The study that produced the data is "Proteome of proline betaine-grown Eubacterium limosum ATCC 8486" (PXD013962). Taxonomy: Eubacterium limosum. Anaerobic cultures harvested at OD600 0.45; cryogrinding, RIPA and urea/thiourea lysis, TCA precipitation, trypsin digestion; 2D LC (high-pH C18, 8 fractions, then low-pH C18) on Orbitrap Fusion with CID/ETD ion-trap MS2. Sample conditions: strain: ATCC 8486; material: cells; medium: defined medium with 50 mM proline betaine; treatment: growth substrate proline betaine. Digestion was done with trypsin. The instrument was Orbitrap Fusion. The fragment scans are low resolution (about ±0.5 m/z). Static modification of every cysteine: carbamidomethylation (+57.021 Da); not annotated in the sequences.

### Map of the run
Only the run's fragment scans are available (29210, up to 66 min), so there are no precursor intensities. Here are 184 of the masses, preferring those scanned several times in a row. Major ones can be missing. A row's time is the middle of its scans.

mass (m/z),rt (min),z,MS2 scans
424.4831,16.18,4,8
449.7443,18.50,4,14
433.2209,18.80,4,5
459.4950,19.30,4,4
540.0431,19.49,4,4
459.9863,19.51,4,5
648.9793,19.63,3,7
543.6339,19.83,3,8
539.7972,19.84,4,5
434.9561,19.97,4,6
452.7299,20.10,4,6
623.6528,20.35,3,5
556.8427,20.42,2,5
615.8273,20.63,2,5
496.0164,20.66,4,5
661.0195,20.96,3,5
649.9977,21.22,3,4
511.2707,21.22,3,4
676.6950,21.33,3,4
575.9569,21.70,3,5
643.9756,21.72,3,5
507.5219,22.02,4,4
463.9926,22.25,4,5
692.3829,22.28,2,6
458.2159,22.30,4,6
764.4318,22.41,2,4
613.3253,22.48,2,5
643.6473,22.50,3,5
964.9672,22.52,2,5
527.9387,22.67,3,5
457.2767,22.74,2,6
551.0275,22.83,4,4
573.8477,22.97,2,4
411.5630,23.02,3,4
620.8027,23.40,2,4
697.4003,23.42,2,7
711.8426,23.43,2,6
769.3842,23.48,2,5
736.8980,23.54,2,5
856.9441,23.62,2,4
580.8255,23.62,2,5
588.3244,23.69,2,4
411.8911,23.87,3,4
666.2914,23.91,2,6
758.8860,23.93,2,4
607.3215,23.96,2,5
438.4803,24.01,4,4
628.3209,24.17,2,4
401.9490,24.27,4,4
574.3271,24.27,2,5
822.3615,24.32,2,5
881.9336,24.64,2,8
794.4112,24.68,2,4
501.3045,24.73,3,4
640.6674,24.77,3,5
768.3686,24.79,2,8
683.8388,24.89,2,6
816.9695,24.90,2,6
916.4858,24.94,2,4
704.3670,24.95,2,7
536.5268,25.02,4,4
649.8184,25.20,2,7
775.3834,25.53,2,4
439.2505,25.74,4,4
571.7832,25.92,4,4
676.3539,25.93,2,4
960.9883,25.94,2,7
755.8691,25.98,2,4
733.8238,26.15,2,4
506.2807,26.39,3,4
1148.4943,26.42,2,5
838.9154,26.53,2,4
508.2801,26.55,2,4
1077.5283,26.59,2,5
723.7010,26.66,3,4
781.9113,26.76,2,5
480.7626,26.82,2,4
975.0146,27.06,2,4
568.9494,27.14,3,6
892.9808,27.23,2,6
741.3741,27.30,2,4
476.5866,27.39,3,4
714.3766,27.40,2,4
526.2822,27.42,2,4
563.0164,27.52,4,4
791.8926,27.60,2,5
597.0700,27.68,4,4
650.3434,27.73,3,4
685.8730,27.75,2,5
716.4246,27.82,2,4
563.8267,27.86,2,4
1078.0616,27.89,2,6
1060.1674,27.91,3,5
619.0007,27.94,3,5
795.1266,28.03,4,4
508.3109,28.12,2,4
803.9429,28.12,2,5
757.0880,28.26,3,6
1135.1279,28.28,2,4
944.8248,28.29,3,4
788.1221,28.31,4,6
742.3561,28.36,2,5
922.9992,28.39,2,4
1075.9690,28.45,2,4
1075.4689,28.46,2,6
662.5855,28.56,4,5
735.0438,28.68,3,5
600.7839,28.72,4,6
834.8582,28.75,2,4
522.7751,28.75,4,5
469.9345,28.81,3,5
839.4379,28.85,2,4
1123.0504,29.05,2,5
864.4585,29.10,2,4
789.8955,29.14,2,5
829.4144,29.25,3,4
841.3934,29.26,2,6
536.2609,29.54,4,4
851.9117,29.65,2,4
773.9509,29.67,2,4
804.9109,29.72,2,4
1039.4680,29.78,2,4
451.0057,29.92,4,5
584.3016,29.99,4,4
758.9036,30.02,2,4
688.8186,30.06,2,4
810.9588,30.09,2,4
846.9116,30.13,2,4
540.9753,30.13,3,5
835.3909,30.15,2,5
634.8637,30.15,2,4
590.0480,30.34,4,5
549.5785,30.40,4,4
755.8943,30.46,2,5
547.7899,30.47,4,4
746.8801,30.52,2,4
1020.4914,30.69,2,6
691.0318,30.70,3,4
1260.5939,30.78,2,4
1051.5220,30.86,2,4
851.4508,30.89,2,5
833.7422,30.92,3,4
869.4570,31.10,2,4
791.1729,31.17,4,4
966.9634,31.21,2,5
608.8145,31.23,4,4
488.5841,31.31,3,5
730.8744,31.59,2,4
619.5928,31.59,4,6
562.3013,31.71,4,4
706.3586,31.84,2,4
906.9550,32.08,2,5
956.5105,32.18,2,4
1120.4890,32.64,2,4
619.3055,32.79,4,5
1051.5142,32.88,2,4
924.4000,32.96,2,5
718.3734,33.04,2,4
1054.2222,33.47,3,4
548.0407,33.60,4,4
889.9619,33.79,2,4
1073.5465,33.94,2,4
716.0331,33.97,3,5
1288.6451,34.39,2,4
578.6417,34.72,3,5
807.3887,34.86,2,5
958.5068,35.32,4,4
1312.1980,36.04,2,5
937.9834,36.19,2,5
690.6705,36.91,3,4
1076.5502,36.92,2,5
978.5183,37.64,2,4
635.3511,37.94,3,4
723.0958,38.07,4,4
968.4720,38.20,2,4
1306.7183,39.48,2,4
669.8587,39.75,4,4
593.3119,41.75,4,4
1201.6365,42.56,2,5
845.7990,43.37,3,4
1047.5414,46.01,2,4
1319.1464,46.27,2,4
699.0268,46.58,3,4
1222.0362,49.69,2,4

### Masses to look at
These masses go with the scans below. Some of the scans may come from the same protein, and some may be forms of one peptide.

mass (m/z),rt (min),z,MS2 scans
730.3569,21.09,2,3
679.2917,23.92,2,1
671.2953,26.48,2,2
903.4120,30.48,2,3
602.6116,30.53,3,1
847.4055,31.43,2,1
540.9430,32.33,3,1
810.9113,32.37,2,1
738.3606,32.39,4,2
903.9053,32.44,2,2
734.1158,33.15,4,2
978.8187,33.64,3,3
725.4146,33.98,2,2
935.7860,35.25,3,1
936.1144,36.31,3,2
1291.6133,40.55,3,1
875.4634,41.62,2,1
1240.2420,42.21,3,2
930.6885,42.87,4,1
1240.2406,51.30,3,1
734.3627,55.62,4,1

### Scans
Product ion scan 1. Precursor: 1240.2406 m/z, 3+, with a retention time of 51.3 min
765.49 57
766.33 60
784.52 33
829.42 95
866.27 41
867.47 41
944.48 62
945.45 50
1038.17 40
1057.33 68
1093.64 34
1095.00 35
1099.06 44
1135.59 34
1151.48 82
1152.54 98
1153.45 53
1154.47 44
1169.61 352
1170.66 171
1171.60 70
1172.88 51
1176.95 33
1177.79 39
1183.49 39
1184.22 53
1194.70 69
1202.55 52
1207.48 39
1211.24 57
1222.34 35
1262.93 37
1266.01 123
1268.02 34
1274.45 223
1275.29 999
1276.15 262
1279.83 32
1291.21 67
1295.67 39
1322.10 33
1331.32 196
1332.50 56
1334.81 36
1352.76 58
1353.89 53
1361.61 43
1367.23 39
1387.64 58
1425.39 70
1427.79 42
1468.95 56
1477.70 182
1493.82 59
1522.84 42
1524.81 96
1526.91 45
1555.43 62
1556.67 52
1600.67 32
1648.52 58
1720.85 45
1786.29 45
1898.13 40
Assigned peaks: 1275.29 -> y_23++ | 1169.61 -> b_11 | 1274.45 -> b_24++ | 1331.32 -> b_25++ | 1170.66 -> y_10 | 1152.54 -> b_11-NH3 or y_10-H2O | 1524.81 -> b_15-NH3 | 829.42 -> y_7 | 1151.48 -> b_11-H2O | 1171.60 -> y_10 iso1 | 944.48 -> y_8 | 1555.43 -> y_28++ | 1493.82 -> b_28++ | 1387.64 -> b_26++ | 1295.67 -> a_13 | 1367.23 -> y_25++
Suggested sequence: TASYADDFNAIPGFADYVQDN(deam)TGLILDPYFSSTK isolated at M+1
Estimated probability: 0.80
Close rivals: TASYADDFNAIPGFADYVQ(deam)DNTGLILDPYFSSTK isolated at M+1 0.10

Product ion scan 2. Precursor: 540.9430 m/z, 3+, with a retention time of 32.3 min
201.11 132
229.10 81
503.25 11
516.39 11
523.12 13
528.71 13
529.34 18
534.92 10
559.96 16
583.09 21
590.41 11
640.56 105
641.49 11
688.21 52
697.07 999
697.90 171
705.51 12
Assigned peaks: 697.07 -> y_13++ | 201.11 -> a_2 | 640.56 -> y_12++ | 229.10 -> b_2 | 583.09 -> y_11++
Suggested sequence: DILDAMEKDSGVSLK
Estimated probability: 0.99

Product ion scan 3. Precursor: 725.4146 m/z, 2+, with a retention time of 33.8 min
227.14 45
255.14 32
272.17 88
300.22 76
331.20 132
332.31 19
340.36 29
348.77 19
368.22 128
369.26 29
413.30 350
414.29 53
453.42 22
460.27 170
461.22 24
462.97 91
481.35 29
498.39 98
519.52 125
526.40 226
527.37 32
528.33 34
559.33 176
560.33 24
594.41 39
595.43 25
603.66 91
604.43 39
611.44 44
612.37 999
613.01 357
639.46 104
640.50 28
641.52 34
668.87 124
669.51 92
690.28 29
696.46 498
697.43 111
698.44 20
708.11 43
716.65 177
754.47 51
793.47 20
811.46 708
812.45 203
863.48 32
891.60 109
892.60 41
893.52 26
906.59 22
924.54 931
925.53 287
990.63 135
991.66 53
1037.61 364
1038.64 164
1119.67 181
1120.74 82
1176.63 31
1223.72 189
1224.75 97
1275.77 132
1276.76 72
Assigned peaks: 612.37 -> y_10++ | 924.54 -> y_8 | 811.46 -> y_7 | 696.46 -> y_6 | 1037.61 -> y_9 | 413.30 -> b_3 | 925.53 -> y_8 iso1 | 526.40 -> b_4 | 812.45 -> y_7 iso1 | 1223.72 -> y_10 | 1119.67 -> b_9 | 716.65 -> prec-H2O++ | 559.33 -> y_5 | 460.27 -> y_4 | 1038.64 -> y_9 iso1 | 990.63 -> b_8 | 1275.77 -> b_11 | 331.20 -> y_3 | 519.52 -> y_9++ | 668.87 -> y_11++ | 697.43 -> y_6 iso1 | 891.60 -> b_7 | 639.46 -> b_5 | 498.39 -> a_4 | 1224.75 -> y_10 iso1 | 462.97 -> y_8++ | 1120.74 -> b_9 iso1 | 1276.76 -> b_11 iso1 | 991.66 -> b_8 iso1 | 414.29 -> b_3 iso1 | 754.47 -> b_6 | 227.14 -> b_2 | 611.44 -> a_5 | 892.60 -> b_7 iso1 | 863.48 -> a_7 | 527.37 -> b_4 iso1 | 1176.63 -> b_10 | 640.50 -> b_5 iso1 | 461.22 -> y_4 iso1 | 560.33 -> y_5 iso1 | 906.59 -> y_8-H2O | 793.47 -> y_7-H2O
Suggested sequence: LLWILDHVEGVR
Estimated probability: 0.99

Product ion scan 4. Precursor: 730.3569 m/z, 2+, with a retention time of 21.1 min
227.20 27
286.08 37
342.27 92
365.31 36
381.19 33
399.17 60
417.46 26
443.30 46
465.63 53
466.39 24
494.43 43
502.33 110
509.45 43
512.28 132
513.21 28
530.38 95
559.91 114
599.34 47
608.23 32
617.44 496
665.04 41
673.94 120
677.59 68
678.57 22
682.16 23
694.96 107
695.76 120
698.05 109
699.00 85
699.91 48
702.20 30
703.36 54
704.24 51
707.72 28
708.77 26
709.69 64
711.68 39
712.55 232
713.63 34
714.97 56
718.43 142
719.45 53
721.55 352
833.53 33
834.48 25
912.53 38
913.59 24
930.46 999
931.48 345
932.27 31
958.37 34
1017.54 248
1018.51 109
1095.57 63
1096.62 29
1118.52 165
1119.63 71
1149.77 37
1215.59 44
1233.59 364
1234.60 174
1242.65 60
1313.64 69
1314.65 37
Assigned peaks: 930.46 -> y_8 | 617.44 -> y_11++ | 1233.59 -> y_11 | 721.55 -> prec-H2O++ | 931.48 -> y_8 iso1 | 1017.54 -> y_9 | 1234.60 -> y_11 iso1 | 1118.52 -> y_10 | 718.43 -> y_6 | 512.28 -> b_5-H2O | 673.94 -> y_12++ | 559.91 -> y_10++ | 502.33 -> y_4 | 1018.51 -> y_9 iso1 | 530.38 -> b_5 | 342.27 -> b_3 | 1119.63 -> y_10 iso1 | 1313.64 -> b_12 | 1095.57 -> b_10 | 1242.65 -> b_11 | 719.45 -> y_6 iso1 | 599.34 -> a_6 | 443.30 -> b_4 | 1215.59 -> y_11-H2O | 509.45 -> y_9++ | 912.53 -> y_8-H2O | 1314.65 -> b_12 iso1 | 365.31 -> y_3 | 958.37 -> b_9 | 833.53 -> y_7 | 1096.62 -> b_10 iso1 | 513.21 -> b_5-H2O iso1 | 227.20 -> b_2 | 913.59 -> y_8-H2O iso1
Suggested sequence: IIDTSPDSEHFAK
Estimated probability: 0.99

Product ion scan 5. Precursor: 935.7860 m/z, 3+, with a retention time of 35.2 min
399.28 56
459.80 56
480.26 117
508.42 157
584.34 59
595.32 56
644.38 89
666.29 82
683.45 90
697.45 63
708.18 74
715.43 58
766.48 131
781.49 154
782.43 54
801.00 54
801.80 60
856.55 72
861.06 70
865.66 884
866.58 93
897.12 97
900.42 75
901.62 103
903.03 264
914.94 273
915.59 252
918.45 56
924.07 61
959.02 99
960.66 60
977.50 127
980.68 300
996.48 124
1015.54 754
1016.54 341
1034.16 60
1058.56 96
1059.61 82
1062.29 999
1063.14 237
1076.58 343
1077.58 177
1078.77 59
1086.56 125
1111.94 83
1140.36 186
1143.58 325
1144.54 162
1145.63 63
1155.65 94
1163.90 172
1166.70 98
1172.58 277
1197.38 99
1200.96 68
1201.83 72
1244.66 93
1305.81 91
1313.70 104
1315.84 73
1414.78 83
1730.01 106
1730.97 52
Assigned peaks: 1062.29 -> y_19++ | 865.66 -> y_16++ | 1015.54 -> y_8 | 1076.58 -> b_10 | 1016.54 -> y_8 iso1 | 1143.58 -> y_10 | 980.68 -> y_18++ | 914.94 -> y_17++ | 903.03 -> y_25+++ | 1140.36 -> y_21++ | 1077.58 -> b_10 iso1 | 1163.90 -> b_22++ | 1144.54 -> y_10 iso1 | 508.42 -> y_8++ | 781.49 -> y_6 or y_14++ | 766.48 -> b_15-H2O++ | 977.50 -> b_9 | 1086.56 -> y_9 | 480.26 -> y_4 | 1730.01 -> y_16 | 1313.70 -> y_12 | 1197.38 -> y_22++ | 1058.56 -> b_10-H2O | 1155.65 -> b_11-H2O | 1244.66 -> b_12 | 683.45 -> b_7 | 1111.94 -> y_20++ | 1414.78 -> y_13 | 666.29 -> b_7-NH3 | 1059.61 -> b_10-H2O iso1 | 900.42 -> y_7-H2O | 708.18 -> y_13++ | 856.55 -> y_16-H2O++ | 584.34 -> b_6 | 595.32 -> y_5 | 459.80 -> y_7++ | 918.45 -> y_7 | 1730.97 -> y_16 iso1
Suggested sequence: VPDTNGVYMVPAFTGLGAPHWDAYAR
Estimated probability: 0.99

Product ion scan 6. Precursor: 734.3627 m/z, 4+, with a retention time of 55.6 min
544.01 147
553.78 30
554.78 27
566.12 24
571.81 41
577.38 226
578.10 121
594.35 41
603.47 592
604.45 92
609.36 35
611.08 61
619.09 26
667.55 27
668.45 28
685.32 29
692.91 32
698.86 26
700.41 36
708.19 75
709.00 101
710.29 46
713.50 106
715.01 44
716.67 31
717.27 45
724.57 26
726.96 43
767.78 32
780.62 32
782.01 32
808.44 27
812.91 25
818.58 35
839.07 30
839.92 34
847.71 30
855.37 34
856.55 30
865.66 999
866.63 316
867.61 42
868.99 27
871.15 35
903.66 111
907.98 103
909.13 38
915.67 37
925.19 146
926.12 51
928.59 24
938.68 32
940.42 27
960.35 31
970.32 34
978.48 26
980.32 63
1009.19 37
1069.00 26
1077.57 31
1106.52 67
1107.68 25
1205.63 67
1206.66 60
Relative to scan 5, the neutral mass is about 129.09 Da heavier. Shared peaks include scan 5's y_16++. Moved by the same mass: scan 5's b_6 to 713.50 (b_7 here), b_9 to 1106.52 (b_10 here), b_10 to 1205.63 (b_11 here).
Assigned peaks: 865.66 -> y_16++ | 603.47 -> b_11++ | 577.38 -> y_5-H2O or y_16+++ | 544.01 -> y_9++ | 925.19 -> b_18++ | 713.50 -> b_7 | 1205.63 -> b_11 | 1106.52 -> b_10 | 1206.66 -> b_11 iso1 | 1107.68 -> b_10 iso1
Suggested sequence: KVPDTN(deam)GVYMVPAFTGLGAPHWDAYAR
Estimated probability: 0.85
Close rivals: other 0.15

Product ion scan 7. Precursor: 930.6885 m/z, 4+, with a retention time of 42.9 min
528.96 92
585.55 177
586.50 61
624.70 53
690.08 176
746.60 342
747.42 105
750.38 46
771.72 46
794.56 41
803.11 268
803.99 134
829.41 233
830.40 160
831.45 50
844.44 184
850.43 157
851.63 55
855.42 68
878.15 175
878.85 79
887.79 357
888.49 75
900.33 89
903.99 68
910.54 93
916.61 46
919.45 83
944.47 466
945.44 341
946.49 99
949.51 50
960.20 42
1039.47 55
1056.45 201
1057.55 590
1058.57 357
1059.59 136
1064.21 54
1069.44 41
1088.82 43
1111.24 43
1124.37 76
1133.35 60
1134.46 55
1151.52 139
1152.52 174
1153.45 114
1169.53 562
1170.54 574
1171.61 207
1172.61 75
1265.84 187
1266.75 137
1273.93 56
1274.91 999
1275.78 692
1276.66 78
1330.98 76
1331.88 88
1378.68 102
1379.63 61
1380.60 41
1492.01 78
Assigned peaks: 1274.91 -> y_23++ | 1057.55 -> y_9 | 1170.54 -> y_10 | 1169.53 -> b_11 | 944.47 -> y_8 | 1058.57 -> y_9 iso1 | 945.44 -> y_8 iso1 | 829.41 -> y_7 | 1171.61 -> y_10 iso1 | 1056.45 -> b_10 | 1152.52 -> b_11-NH3 or y_10-H2O | 830.40 -> y_7 iso1 | 1151.52 -> b_11-H2O | 910.54 -> b_17++ | 949.51 -> y_17++ | 1088.82 -> y_19++
Suggested sequence: TASYADDFNAIPGFADYVQDNTGLILDPYFSSTK isolated at M+3
Estimated probability: 0.85
Close rivals: other 0.15

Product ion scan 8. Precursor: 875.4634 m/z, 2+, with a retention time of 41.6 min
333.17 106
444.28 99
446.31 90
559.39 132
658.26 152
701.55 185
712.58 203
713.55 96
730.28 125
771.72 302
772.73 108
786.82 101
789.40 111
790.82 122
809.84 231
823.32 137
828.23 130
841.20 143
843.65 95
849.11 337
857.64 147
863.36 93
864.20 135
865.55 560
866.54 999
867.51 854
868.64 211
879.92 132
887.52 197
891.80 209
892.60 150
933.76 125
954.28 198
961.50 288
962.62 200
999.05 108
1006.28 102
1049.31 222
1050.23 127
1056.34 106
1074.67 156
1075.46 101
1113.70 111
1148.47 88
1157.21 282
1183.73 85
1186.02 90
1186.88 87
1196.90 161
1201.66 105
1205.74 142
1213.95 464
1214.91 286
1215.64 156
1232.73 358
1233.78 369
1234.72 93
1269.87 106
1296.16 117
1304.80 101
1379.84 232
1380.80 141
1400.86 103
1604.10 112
Assigned peaks: 866.54 -> prec-H2O++ | 1232.73 -> y_10 | 961.50 -> y_7 | 1379.84 -> y_11 | 962.62 -> y_7 iso1 | 1074.67 -> y_8 | 1215.64 -> y_10-NH3 | 658.26 -> b_7-H2O | 1380.80 -> y_11 iso1 | 559.39 -> y_4 | 789.40 -> b_8 | 333.17 -> y_2 | 1304.80 -> b_12 | 446.31 -> y_3
Suggested sequence: GELAFGTIDTWLLWK
Estimated probability: 0.99

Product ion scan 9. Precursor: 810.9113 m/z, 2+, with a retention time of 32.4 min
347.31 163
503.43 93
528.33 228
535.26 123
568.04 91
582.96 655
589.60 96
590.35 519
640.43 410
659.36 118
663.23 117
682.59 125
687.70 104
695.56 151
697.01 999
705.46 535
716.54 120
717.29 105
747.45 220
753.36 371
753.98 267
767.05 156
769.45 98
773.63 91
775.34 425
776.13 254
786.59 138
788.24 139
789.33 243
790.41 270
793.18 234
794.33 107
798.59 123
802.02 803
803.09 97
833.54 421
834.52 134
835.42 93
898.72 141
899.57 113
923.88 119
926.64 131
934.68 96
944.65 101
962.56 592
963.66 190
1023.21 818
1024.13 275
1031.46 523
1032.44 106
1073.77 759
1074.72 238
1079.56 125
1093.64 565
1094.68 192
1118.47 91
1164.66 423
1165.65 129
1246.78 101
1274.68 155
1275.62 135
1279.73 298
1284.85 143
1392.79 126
Same neutral mass as scan 2, in a different charge state and at about the same time. The peaks in common include that scan's y_11++, y_12++ and y_13++.
Assigned peaks: 697.01 -> y_13++ | 802.02 -> prec-H2O++ | 582.96 -> y_11++ | 962.56 -> y_9 | 1093.64 -> y_10 | 705.46 -> y_7 | 1031.46 -> b_9 | 590.35 -> y_6 | 1164.66 -> y_11 | 833.54 -> y_8 | 640.43 -> y_12++ | 753.36 -> y_14++ | 1279.73 -> y_12 | 528.33 -> b_5 | 1094.68 -> y_10 iso1 | 963.66 -> y_9 iso1 | 347.31 -> y_3 | 1274.68 -> b_12 | 1275.62 -> b_12 iso1 | 834.52 -> y_8 iso1 | 1165.65 -> y_11 iso1 | 1392.79 -> y_13 | 659.36 -> b_6 | 1032.44 -> b_9 iso1 | 503.43 -> y_5 | 1118.47 -> b_10
Suggested sequence: DILDAMEKDSGVSLK
Estimated probability: 0.99

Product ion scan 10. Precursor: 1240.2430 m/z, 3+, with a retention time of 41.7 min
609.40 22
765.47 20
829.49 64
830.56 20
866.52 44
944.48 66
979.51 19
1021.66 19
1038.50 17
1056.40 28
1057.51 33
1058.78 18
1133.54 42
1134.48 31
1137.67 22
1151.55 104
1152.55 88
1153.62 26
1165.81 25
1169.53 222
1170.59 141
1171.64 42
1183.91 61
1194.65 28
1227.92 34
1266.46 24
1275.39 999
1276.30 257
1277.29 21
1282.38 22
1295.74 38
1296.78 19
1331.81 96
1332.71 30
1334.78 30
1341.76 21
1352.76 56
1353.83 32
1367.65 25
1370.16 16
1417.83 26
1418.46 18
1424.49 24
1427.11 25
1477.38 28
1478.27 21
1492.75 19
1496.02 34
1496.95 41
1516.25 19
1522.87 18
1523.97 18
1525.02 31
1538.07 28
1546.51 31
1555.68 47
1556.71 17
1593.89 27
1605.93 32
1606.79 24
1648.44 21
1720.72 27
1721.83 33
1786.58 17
Assigned peaks: 1275.39 -> y_23++ | 1169.53 -> b_11 | 1170.59 -> y_10 | 1151.55 -> b_11-H2O | 1331.81 -> y_24++ | 944.48 -> y_8 | 829.49 -> y_7 | 1171.64 -> y_10 iso1 | 1057.51 -> y_9 | 1056.40 -> b_10 | 609.40 -> b_6 | 1648.44 -> y_30++ | 830.56 -> y_7 iso1
Suggested sequence: TASYADDFNAIPGFADYVQDN(deam)TGLILDPYFSSTK isolated at M+1
Estimated probability: 0.75
Close rivals: TASYADDFNAIPGFADYVQ(deam)DNTGLILDPYFSSTK isolated at M+1 0.15

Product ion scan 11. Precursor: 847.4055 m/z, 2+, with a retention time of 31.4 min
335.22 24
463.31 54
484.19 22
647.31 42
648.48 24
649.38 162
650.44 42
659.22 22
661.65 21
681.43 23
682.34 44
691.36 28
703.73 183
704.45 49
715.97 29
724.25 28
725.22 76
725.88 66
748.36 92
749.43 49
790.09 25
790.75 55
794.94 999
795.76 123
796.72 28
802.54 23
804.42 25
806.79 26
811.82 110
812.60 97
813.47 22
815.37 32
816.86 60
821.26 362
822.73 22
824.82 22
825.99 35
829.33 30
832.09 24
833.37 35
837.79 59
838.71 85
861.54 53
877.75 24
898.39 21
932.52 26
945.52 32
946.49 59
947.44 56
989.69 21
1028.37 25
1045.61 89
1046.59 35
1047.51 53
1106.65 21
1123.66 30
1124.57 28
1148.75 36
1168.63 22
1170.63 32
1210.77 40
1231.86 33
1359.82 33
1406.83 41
Assigned peaks: 703.73 -> y_11++ | 649.38 -> y_4 | 748.36 -> y_5 | 1045.61 -> b_10 | 838.71 -> prec-H2O++ | 946.49 -> b_9 | 463.31 -> y_3 | 1047.51 -> y_8 | 861.54 -> y_6 | 749.43 -> y_5 iso1 | 650.44 -> y_4 iso1 | 647.31 -> b_6 | 1406.83 -> y_11 | 1046.59 -> b_10 iso1 | 833.37 -> b_8 | 1359.82 -> b_12 | 815.37 -> b_8-H2O | 932.52 -> y_7 | 335.22 -> y_2
Suggested sequence: TGEPVYN(deam)AIVWQCR
Estimated probability: 0.99

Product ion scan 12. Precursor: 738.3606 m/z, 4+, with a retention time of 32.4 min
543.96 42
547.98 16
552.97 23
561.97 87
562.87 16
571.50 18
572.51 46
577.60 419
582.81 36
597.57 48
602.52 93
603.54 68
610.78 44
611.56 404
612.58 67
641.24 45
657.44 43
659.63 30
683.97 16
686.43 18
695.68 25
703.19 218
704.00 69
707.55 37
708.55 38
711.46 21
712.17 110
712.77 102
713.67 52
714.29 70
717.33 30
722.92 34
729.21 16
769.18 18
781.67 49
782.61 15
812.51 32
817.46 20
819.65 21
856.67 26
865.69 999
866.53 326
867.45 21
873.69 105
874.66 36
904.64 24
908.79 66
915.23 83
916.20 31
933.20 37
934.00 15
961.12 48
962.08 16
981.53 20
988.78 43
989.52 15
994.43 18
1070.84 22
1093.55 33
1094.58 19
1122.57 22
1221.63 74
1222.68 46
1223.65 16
Compared with scan 6, the neutral mass is about 15.99 Da heavier. Shared peaks include scan 6's y_16++. Moved by the same mass, divided by the ion's charge: that scan's b_11++ to 611.56, b_18++ to 933.20.
Assigned peaks: 865.69 -> y_16++ | 577.60 -> y_16+++ | 611.56 -> b_11++ | 602.52 -> b_11-H2O++ | 561.97 -> b_10++ | 915.23 -> y_17++ | 988.78 -> y_18++ | 933.20 -> b_18++ | 812.51 -> b_8 | 904.64 -> b_17++ | 819.65 -> b_15++
Suggested sequence: KVPDTN(deam)GVYM(ox)VPAFTGLGAPHWDAYAR
Estimated probability: 0.85
Close rivals: other 0.15

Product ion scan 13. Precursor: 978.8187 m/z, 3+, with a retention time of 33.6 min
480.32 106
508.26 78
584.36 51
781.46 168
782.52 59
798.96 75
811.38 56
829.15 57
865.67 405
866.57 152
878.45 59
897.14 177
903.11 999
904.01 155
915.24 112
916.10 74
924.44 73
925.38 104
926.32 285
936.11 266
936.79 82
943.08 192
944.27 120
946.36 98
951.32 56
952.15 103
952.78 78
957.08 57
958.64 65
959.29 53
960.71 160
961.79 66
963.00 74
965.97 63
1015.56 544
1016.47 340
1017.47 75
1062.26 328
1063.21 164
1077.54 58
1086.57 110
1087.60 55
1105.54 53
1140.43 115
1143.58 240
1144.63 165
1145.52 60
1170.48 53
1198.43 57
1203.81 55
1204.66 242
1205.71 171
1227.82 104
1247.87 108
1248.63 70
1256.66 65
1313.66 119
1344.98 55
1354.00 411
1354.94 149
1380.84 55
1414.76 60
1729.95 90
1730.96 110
Assigned peaks: 903.11 -> y_25+++ | 1015.56 -> y_8 | 1354.00 -> y_25++ | 865.67 -> y_16++ | 1016.47 -> y_8 iso1 | 1062.26 -> y_19++ | 936.11 -> y_26+++ | 1204.66 -> b_11 | 1143.58 -> y_10 | 897.14 -> b_25+++ or y_25-H2O+++ | 1205.71 -> b_11 iso1 | 781.46 -> y_6 or y_14++ | 1144.63 -> y_10 iso1 | 1313.66 -> y_12 | 1140.43 -> y_21++ | 915.24 -> y_17++ | 1730.96 -> y_16 iso1 | 1086.57 -> y_9 | 1247.87 -> y_23++ | 480.32 -> y_4 | 1227.82 -> b_23++ | 1729.95 -> y_16 | 508.26 -> y_8++ | 924.44 -> b_18++ | 1256.66 -> y_11 | 1414.76 -> y_13 | 811.38 -> b_8 | 1105.54 -> b_10
Suggested sequence: KVPDTNGVYMVPAFTGLGAPHWDAYAR isolated at M+1
Estimated probability: 0.95

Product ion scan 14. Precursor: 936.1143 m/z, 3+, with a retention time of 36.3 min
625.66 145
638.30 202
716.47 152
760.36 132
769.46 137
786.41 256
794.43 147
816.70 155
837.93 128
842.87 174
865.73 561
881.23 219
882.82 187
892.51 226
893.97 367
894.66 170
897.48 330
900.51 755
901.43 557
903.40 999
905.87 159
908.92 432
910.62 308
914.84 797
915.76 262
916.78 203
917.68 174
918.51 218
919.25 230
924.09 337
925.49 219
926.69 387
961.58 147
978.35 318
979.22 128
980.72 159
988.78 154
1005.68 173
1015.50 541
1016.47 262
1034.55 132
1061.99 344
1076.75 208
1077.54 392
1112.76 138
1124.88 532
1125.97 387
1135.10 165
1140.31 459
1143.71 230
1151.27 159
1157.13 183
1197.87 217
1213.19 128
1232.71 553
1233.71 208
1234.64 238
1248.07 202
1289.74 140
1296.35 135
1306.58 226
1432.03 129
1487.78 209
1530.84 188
Relative to scan 5, the neutral mass is about 0.98 Da heavier. Recurring here: scan 5's y_10, y_16++, y_17++, y_18++, y_19++, y_21++, y_22++ and y_25+++.
Assigned peaks: 903.40 -> y_25+++ | 914.84 -> y_17++ | 865.73 -> y_16++ | 1015.50 -> y_8 | 1140.31 -> y_21++ | 1077.54 -> b_10 | 1061.99 -> y_19++ | 978.35 -> b_9 | 1016.47 -> y_8 iso1 | 1143.71 -> y_10 | 918.51 -> y_7 | 1197.87 -> y_22++ | 1248.07 -> y_23++ | 980.72 -> y_18++ | 979.22 -> b_9 iso1
Suggested sequence: VPDTN(deam)GVYMVPAFTGLGAPHWDAYAR
Estimated probability: 0.85
Close rivals: other 0.15

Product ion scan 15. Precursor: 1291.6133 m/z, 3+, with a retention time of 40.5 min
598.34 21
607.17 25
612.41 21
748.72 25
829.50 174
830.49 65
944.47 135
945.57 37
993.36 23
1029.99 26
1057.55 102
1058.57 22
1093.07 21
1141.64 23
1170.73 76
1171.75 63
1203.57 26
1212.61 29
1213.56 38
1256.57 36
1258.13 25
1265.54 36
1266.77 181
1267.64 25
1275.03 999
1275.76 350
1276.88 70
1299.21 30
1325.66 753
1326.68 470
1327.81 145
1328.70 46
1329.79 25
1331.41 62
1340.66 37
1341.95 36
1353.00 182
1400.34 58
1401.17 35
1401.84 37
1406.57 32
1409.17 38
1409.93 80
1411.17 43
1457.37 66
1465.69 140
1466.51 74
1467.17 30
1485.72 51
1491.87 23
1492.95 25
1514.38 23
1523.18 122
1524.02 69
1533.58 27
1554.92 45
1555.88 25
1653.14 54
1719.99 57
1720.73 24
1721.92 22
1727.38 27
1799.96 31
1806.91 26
Assigned peaks: 1275.03 -> y_23++ | 1325.66 -> b_12 | 1326.68 -> b_12 iso1 | 1266.77 -> y_11-NH3 or b_23++ | 829.50 -> y_7 | 1465.69 -> b_27++ | 944.47 -> y_8 | 1523.18 -> b_28++ | 1057.55 -> y_9 | 1170.73 -> y_10 | 830.49 -> y_7 iso1 | 1171.75 -> y_10 iso1 | 1331.41 -> y_24++ | 1554.92 -> y_28++ | 945.57 -> y_8 iso1 | 1340.66 -> y_12 | 1212.61 -> b_11 | 1258.13 -> b_23-H2O++ | 1141.64 -> b_10 | 1058.57 -> y_9 iso1
Suggested sequence: RTASYADDFNAIPGFADYVQDNTGLILDPYFSSTK
Estimated probability: 0.90

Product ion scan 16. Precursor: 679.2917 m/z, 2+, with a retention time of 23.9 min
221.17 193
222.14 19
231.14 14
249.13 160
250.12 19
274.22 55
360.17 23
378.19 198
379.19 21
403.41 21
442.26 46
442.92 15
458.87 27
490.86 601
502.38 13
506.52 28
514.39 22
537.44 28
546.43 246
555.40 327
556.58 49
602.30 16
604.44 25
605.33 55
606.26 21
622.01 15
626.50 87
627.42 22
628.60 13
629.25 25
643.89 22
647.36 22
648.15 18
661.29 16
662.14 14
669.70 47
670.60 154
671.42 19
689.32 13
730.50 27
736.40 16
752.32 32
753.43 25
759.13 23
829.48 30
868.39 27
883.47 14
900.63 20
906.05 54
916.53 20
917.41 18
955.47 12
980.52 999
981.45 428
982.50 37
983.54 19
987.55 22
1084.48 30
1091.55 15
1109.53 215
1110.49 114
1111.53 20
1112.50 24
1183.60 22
Assigned peaks: 980.52 -> y_8 | 490.86 -> y_8++ | 981.45 -> y_8 iso1 | 555.40 -> y_9++ | 546.43 -> y_9-H2O++ | 1109.53 -> y_9 | 378.19 -> b_3 | 221.17 -> a_2 | 249.13 -> b_2 | 670.60 -> prec-H2O++ | 1110.49 -> y_9 iso1 | 605.33 -> y_5 | 274.22 -> y_2 | 442.26 -> y_7++ | 752.32 -> y_6 | 1084.48 -> b_9 | 868.39 -> b_7 | 360.17 -> b_3-H2O | 1183.60 -> b_10 | 606.26 -> b_5 | 379.19 -> b_3 iso1 | 403.41 -> y_3
Suggested sequence: TFEPMM(ox)DSEVR
Estimated probability: 0.85
Close rivals: TFEPM(ox)MDSEVR 0.15

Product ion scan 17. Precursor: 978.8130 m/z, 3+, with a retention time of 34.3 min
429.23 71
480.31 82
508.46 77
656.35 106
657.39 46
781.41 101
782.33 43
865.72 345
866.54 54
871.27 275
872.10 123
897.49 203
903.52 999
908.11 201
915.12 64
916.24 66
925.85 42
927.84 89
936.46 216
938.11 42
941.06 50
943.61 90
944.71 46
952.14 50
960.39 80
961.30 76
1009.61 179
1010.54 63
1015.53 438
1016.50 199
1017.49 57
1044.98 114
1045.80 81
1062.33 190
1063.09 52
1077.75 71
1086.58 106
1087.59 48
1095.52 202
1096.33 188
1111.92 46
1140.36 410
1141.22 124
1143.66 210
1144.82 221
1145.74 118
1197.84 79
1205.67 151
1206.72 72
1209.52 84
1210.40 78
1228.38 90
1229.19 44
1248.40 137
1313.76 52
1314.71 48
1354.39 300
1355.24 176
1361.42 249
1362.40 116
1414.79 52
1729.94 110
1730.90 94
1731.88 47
Compared with scan 14, the neutral mass is about 128.10 Da heavier. Shared peaks include that scan's y_10, y_16++, y_17++, y_19++, y_21++, y_22++, y_23++ and y_25+++. Shifted by that mass: scan 14's b_10 to 1205.67 (b_11 here).
Assigned peaks: 903.52 -> y_25+++ | 1015.53 -> y_8 | 1140.36 -> y_21++ | 865.72 -> y_16++ | 1354.39 -> y_25++ | 936.46 -> y_26+++ | 1143.66 -> y_10 | 897.49 -> b_25+++ or y_25-H2O+++ | 1016.50 -> y_8 iso1 | 1062.33 -> y_19++ | 1205.67 -> b_11 | 1248.40 -> y_23++ | 1729.94 -> y_16 | 656.35 -> b_6 | 1086.58 -> y_9 | 781.41 -> y_6 | 1730.90 -> y_16 iso1 | 1228.38 -> b_23++ | 480.31 -> y_4 | 1197.84 -> y_22++ | 508.46 -> y_8++ | 1206.72 -> b_11 iso1 | 1077.75 -> b_21++ | 916.24 -> b_18-H2O++ | 915.12 -> y_17++ | 1414.79 -> y_13 | 1313.76 -> y_12 | 1087.59 -> y_9 iso1 | 1314.71 -> y_12 iso1 | 1111.92 -> y_20++ | 782.33 -> y_6 iso1
Suggested sequence: KVPDTN(deam)GVYMVPAFTGLGAPHWDAYAR
Estimated probability: 0.90

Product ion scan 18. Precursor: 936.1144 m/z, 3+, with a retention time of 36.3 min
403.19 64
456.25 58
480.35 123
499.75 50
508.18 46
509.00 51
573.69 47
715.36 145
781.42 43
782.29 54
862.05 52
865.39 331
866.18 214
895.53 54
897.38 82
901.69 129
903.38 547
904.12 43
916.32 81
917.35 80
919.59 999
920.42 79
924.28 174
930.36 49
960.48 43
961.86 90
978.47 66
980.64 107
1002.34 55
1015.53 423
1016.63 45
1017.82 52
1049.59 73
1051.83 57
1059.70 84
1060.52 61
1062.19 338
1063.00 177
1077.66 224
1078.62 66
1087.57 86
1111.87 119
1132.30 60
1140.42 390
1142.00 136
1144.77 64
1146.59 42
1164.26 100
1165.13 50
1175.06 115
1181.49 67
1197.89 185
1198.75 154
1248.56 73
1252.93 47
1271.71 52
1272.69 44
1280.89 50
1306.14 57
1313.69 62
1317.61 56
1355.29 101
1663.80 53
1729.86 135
Same precursor as scan 14 and at about the same time. Shared peaks include that scan's b_10, y_8, y_16++, y_18++, y_19++, y_21++, y_22++ and y_25+++.
Assigned peaks: 903.38 -> y_25+++ | 1015.53 -> y_8 | 1140.42 -> y_21++ | 1062.19 -> y_19++ | 865.39 -> y_16++ | 1077.66 -> b_10 | 1197.89 -> y_22++ | 1729.86 -> y_16 | 480.35 -> y_4 | 1111.87 -> y_20++ | 980.64 -> y_18++ | 1164.26 -> b_22++ | 1059.70 -> b_10-H2O | 897.38 -> y_25-H2O+++ | 1049.59 -> a_10 | 978.47 -> b_9 | 1078.62 -> b_10 iso1 | 1313.69 -> y_12 | 1663.80 -> b_16 | 930.36 -> prec-H2O+++ | 1016.63 -> y_8 iso1 | 960.48 -> b_9-H2O | 1146.59 -> a_11
Suggested sequence: VPDTN(deam)GVYMVPAFTGLGAPHWDAYAR
Estimated probability: 0.80
Close rivals: other 0.20

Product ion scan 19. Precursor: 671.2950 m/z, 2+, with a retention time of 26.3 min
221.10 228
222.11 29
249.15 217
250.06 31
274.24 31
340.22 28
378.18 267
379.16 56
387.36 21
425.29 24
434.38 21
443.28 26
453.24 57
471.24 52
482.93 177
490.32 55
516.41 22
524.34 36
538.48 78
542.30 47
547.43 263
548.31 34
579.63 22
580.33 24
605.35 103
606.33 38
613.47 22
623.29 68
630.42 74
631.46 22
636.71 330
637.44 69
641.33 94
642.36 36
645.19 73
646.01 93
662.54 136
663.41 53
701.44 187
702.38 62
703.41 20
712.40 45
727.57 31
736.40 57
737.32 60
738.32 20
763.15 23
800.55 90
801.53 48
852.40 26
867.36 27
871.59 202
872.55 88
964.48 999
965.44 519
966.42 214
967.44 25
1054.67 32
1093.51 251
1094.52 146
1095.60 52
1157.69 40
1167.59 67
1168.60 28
Against scan 16, this peptide measures about 15.99 Da lighter. The peaks in common include that scan's b_2, b_3, b_5, y_2 and y_5. Moved by the same mass, divided by the ion's charge: scan 16's b_7 to 852.40, b_10 to 1167.59, y_6 to 736.40, y_7++ to 434.38, y_8 to 964.48.
Assigned peaks: 964.48 -> y_8 | 965.44 -> y_8 iso1 | 378.18 -> b_3 | 547.43 -> y_9++ | 1093.51 -> y_9 | 221.10 -> a_2 | 249.15 -> b_2 | 482.93 -> y_8++ | 1094.52 -> y_9 iso1 | 662.54 -> prec-H2O++ | 605.35 -> y_5 | 1167.59 -> b_10 | 737.32 -> b_6 | 736.40 -> y_6 | 379.16 -> b_3 iso1 | 490.32 -> y_4 | 606.33 -> b_5 | 274.24 -> y_2 | 1168.60 -> b_10 iso1 | 867.36 -> y_7 | 852.40 -> b_7 | 434.38 -> y_7++ | 738.32 -> b_6 iso1
Suggested sequence: TFEPMMDSEVR
Estimated probability: 0.99

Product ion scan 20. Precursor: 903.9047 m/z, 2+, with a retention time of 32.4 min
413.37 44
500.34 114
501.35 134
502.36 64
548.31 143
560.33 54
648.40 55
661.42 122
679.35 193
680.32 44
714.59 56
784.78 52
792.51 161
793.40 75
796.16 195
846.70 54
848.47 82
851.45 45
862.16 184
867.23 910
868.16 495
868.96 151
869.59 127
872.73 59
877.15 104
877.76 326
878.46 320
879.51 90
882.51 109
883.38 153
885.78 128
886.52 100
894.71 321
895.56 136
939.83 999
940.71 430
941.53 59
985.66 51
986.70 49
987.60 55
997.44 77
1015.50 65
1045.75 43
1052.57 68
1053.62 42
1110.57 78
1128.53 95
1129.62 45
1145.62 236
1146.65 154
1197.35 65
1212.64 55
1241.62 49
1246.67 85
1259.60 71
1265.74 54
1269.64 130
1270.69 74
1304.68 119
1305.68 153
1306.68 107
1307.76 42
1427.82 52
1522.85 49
Assigned peaks: 894.71 -> prec-H2O++ | 796.16 -> y_14++ | 679.35 -> y_6 | 792.51 -> y_7 | 548.31 -> y_5 | 1269.64 -> y_11 | 661.42 -> y_6-H2O | 1128.53 -> b_10 | 1110.57 -> b_10-H2O | 997.44 -> b_9-H2O | 793.40 -> y_7 iso1 | 1270.69 -> y_11 iso1 | 1259.60 -> b_11 | 1052.57 -> y_9 | 1015.50 -> b_9 | 714.59 -> y_13++ | 1212.64 -> y_10 | 846.70 -> y_15++ | 1427.82 -> y_13 | 1241.62 -> b_11-H2O | 1129.62 -> b_10 iso1 | 680.32 -> y_6 iso1 | 1053.62 -> y_9 iso1
Suggested sequence: N(deam)TYGTGCFLLMNTGEK
Estimated probability: 0.95

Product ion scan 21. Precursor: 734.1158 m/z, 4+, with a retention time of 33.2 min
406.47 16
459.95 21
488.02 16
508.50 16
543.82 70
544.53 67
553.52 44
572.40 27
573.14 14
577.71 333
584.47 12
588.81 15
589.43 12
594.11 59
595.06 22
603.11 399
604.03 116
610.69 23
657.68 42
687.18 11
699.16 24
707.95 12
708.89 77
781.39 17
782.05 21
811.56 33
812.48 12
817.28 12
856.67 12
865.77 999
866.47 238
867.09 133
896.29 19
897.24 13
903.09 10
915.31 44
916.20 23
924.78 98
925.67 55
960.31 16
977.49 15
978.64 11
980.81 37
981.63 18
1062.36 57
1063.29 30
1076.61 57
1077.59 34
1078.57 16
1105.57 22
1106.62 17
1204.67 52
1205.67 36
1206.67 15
Against scan 6, this peptide measures about 0.99 Da lighter. The peaks in common include that scan's b_11++, b_18++, y_9++ and y_16++.
Assigned peaks: 865.77 -> y_16++ | 603.11 -> b_11++ | 577.71 -> y_16+++ | 924.78 -> b_18++ | 543.82 -> y_9++ | 1062.36 -> y_19++ | 1204.67 -> b_11 | 553.52 -> b_10++ | 980.81 -> y_18++ | 1205.67 -> b_11 iso1 | 811.56 -> b_8 | 572.40 -> y_10++ | 1105.57 -> b_10 | 459.95 -> y_7++ | 1106.62 -> b_10 iso1 | 812.48 -> b_8 iso1
Suggested sequence: KVPDTNGVYMVPAFTGLGAPHWDAYAR
Estimated probability: 0.99

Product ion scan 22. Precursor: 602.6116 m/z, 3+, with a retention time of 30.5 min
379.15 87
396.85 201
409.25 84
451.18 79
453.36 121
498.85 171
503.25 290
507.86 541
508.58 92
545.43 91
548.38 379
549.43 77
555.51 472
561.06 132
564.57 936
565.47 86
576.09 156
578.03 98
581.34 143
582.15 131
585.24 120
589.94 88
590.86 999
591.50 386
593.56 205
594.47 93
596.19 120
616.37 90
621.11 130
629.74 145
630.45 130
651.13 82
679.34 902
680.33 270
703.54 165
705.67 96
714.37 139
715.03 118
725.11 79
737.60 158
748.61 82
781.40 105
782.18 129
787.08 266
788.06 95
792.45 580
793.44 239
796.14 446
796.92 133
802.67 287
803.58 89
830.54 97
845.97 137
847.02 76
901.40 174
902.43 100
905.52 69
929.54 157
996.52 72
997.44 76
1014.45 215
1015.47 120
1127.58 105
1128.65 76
Compared with scan 20, the neutral mass is about 0.98 Da lighter. The peaks in common include that scan's y_5, y_6, y_7, y_13++ and y_14++.
Assigned peaks: 564.57 -> b_10++ | 679.34 -> y_6 | 792.45 -> y_7 | 507.86 -> b_9++ | 555.51 -> b_10-H2O++ | 796.14 -> y_14++ | 548.38 -> y_5 | 680.33 -> y_6 iso1 | 793.44 -> y_7 iso1 | 1014.45 -> b_9 | 396.85 -> y_7++ | 901.40 -> b_8 | 737.60 -> b_13++ | 629.74 -> b_11++ | 714.37 -> y_13++ | 453.36 -> y_8++ | 1015.47 -> b_9 iso1 | 1127.58 -> b_10 | 902.43 -> b_8 iso1 | 830.54 -> b_15++ | 379.15 -> b_3 | 451.18 -> b_8++ | 549.43 -> y_5 iso1 | 1128.65 -> b_10 iso1 | 997.44 -> b_9-NH3 | 996.52 -> b_9-H2O | 905.52 -> y_8
Suggested sequence: NTYGTGCFLLMNTGEK
Estimated probability: 0.99

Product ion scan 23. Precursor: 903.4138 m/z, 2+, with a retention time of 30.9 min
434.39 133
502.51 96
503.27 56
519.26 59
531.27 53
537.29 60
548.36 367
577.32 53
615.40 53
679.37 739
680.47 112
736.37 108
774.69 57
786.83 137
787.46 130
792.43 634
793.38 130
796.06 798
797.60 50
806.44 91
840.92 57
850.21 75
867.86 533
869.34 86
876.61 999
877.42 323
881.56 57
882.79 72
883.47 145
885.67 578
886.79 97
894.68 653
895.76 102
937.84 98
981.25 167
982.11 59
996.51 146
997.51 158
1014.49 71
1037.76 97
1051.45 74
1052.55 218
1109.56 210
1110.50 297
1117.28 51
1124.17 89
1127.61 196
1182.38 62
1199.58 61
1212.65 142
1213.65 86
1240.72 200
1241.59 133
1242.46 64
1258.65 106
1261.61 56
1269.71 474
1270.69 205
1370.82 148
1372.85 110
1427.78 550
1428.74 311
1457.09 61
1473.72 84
Same neutral mass as scan 22, in a different charge state and at about the same time. Recurring here: that scan's b_9, b_10, y_5, y_6, y_7 and y_14++.
Assigned peaks: 796.06 -> y_14++ | 679.37 -> y_6 | 894.68 -> prec-H2O++ | 792.43 -> y_7 | 1427.78 -> y_13 | 1269.71 -> y_11 | 548.36 -> y_5 | 1428.74 -> y_13 iso1 | 1110.50 -> b_10-NH3 | 1052.55 -> y_9 | 1109.56 -> b_10-H2O | 1270.69 -> y_11 iso1 | 1240.72 -> b_11-H2O | 1127.61 -> b_10 | 997.51 -> b_9-NH3 | 1370.82 -> y_12 | 996.51 -> b_9-H2O | 883.47 -> b_8-H2O | 1212.65 -> y_10 | 434.39 -> y_4 | 793.38 -> y_7 iso1 | 680.47 -> y_6 iso1 | 736.37 -> b_7-H2O | 1258.65 -> b_11 | 1213.65 -> y_10 iso1 | 1473.72 -> b_13 | 1014.49 -> b_9 | 537.29 -> b_5 | 519.26 -> b_5-H2O | 531.27 -> y_5-NH3 | 577.32 -> b_6-NH3
Suggested sequence: NTYGTGCFLLMNTGEK
Estimated probability: 0.99

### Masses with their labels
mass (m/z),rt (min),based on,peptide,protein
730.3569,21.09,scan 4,IIDTSPDSEHFAK,glpK
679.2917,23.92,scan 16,TFEPMM(ox)DSEVR (site uncertain),glpK
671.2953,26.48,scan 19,TFEPMMDSEVR,glpK
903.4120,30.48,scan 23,NTYGTGCFLLMNTGEK,glpK
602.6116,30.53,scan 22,NTYGTGCFLLMNTGEK,glpK
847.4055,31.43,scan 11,TGEPVYN(deam)AIVWQCR,glpK
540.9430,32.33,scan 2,DILDAMEKDSGVSLK,glpK
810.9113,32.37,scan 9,DILDAMEKDSGVSLK,glpK
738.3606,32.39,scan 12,KVPDTN(deam)GVYM(ox)VPAFTGLGAPHWDAYAR,glpK
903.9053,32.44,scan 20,N(deam)TYGTGCFLLMNTGEK,glpK
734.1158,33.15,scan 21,KVPDTNGVYMVPAFTGLGAPHWDAYAR,glpK
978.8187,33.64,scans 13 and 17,KVPDTNGVYMVPAFTGLGAPHWDAYAR isolated at M+1,glpK
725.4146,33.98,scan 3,LLWILDHVEGVR,glpK
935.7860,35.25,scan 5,VPDTNGVYMVPAFTGLGAPHWDAYAR,glpK
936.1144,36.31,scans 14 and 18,VPDTN(deam)GVYMVPAFTGLGAPHWDAYAR,glpK
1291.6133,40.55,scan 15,RTASYADDFNAIPGFADYVQDNTGLILDPYFSSTK,glpK
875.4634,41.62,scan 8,GELAFGTIDTWLLWK,glpK
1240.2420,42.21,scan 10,TASYADDFNAIPGFADYVQDN(deam)TGLILDPYFSSTK isolated at M+1 (uncertain),glpK
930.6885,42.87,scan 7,TASYADDFNAIPGFADYVQDNTGLILDPYFSSTK isolated at M+3,glpK
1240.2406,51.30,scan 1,TASYADDFNAIPGFADYVQDN(deam)TGLILDPYFSSTK isolated at M+1 (uncertain),glpK
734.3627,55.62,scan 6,KVPDTN(deam)GVYMVPAFTGLGAPHWDAYAR,glpK

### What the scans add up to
- Scans 1, 2, 3, 4, 5, 6, 7, 8, 9, 10, 11, 12, 13, 14, 15, 16, 17, 19, 20, 21, 22 and 23: 11 peptides of Glycerol kinase (glpK, A0AAC9W3D5). These scans cover residues 93-153, 159-173, 261-276, 320-359, 388-402 and 467-477 of its 498 residues. Scan 18 may belong here too.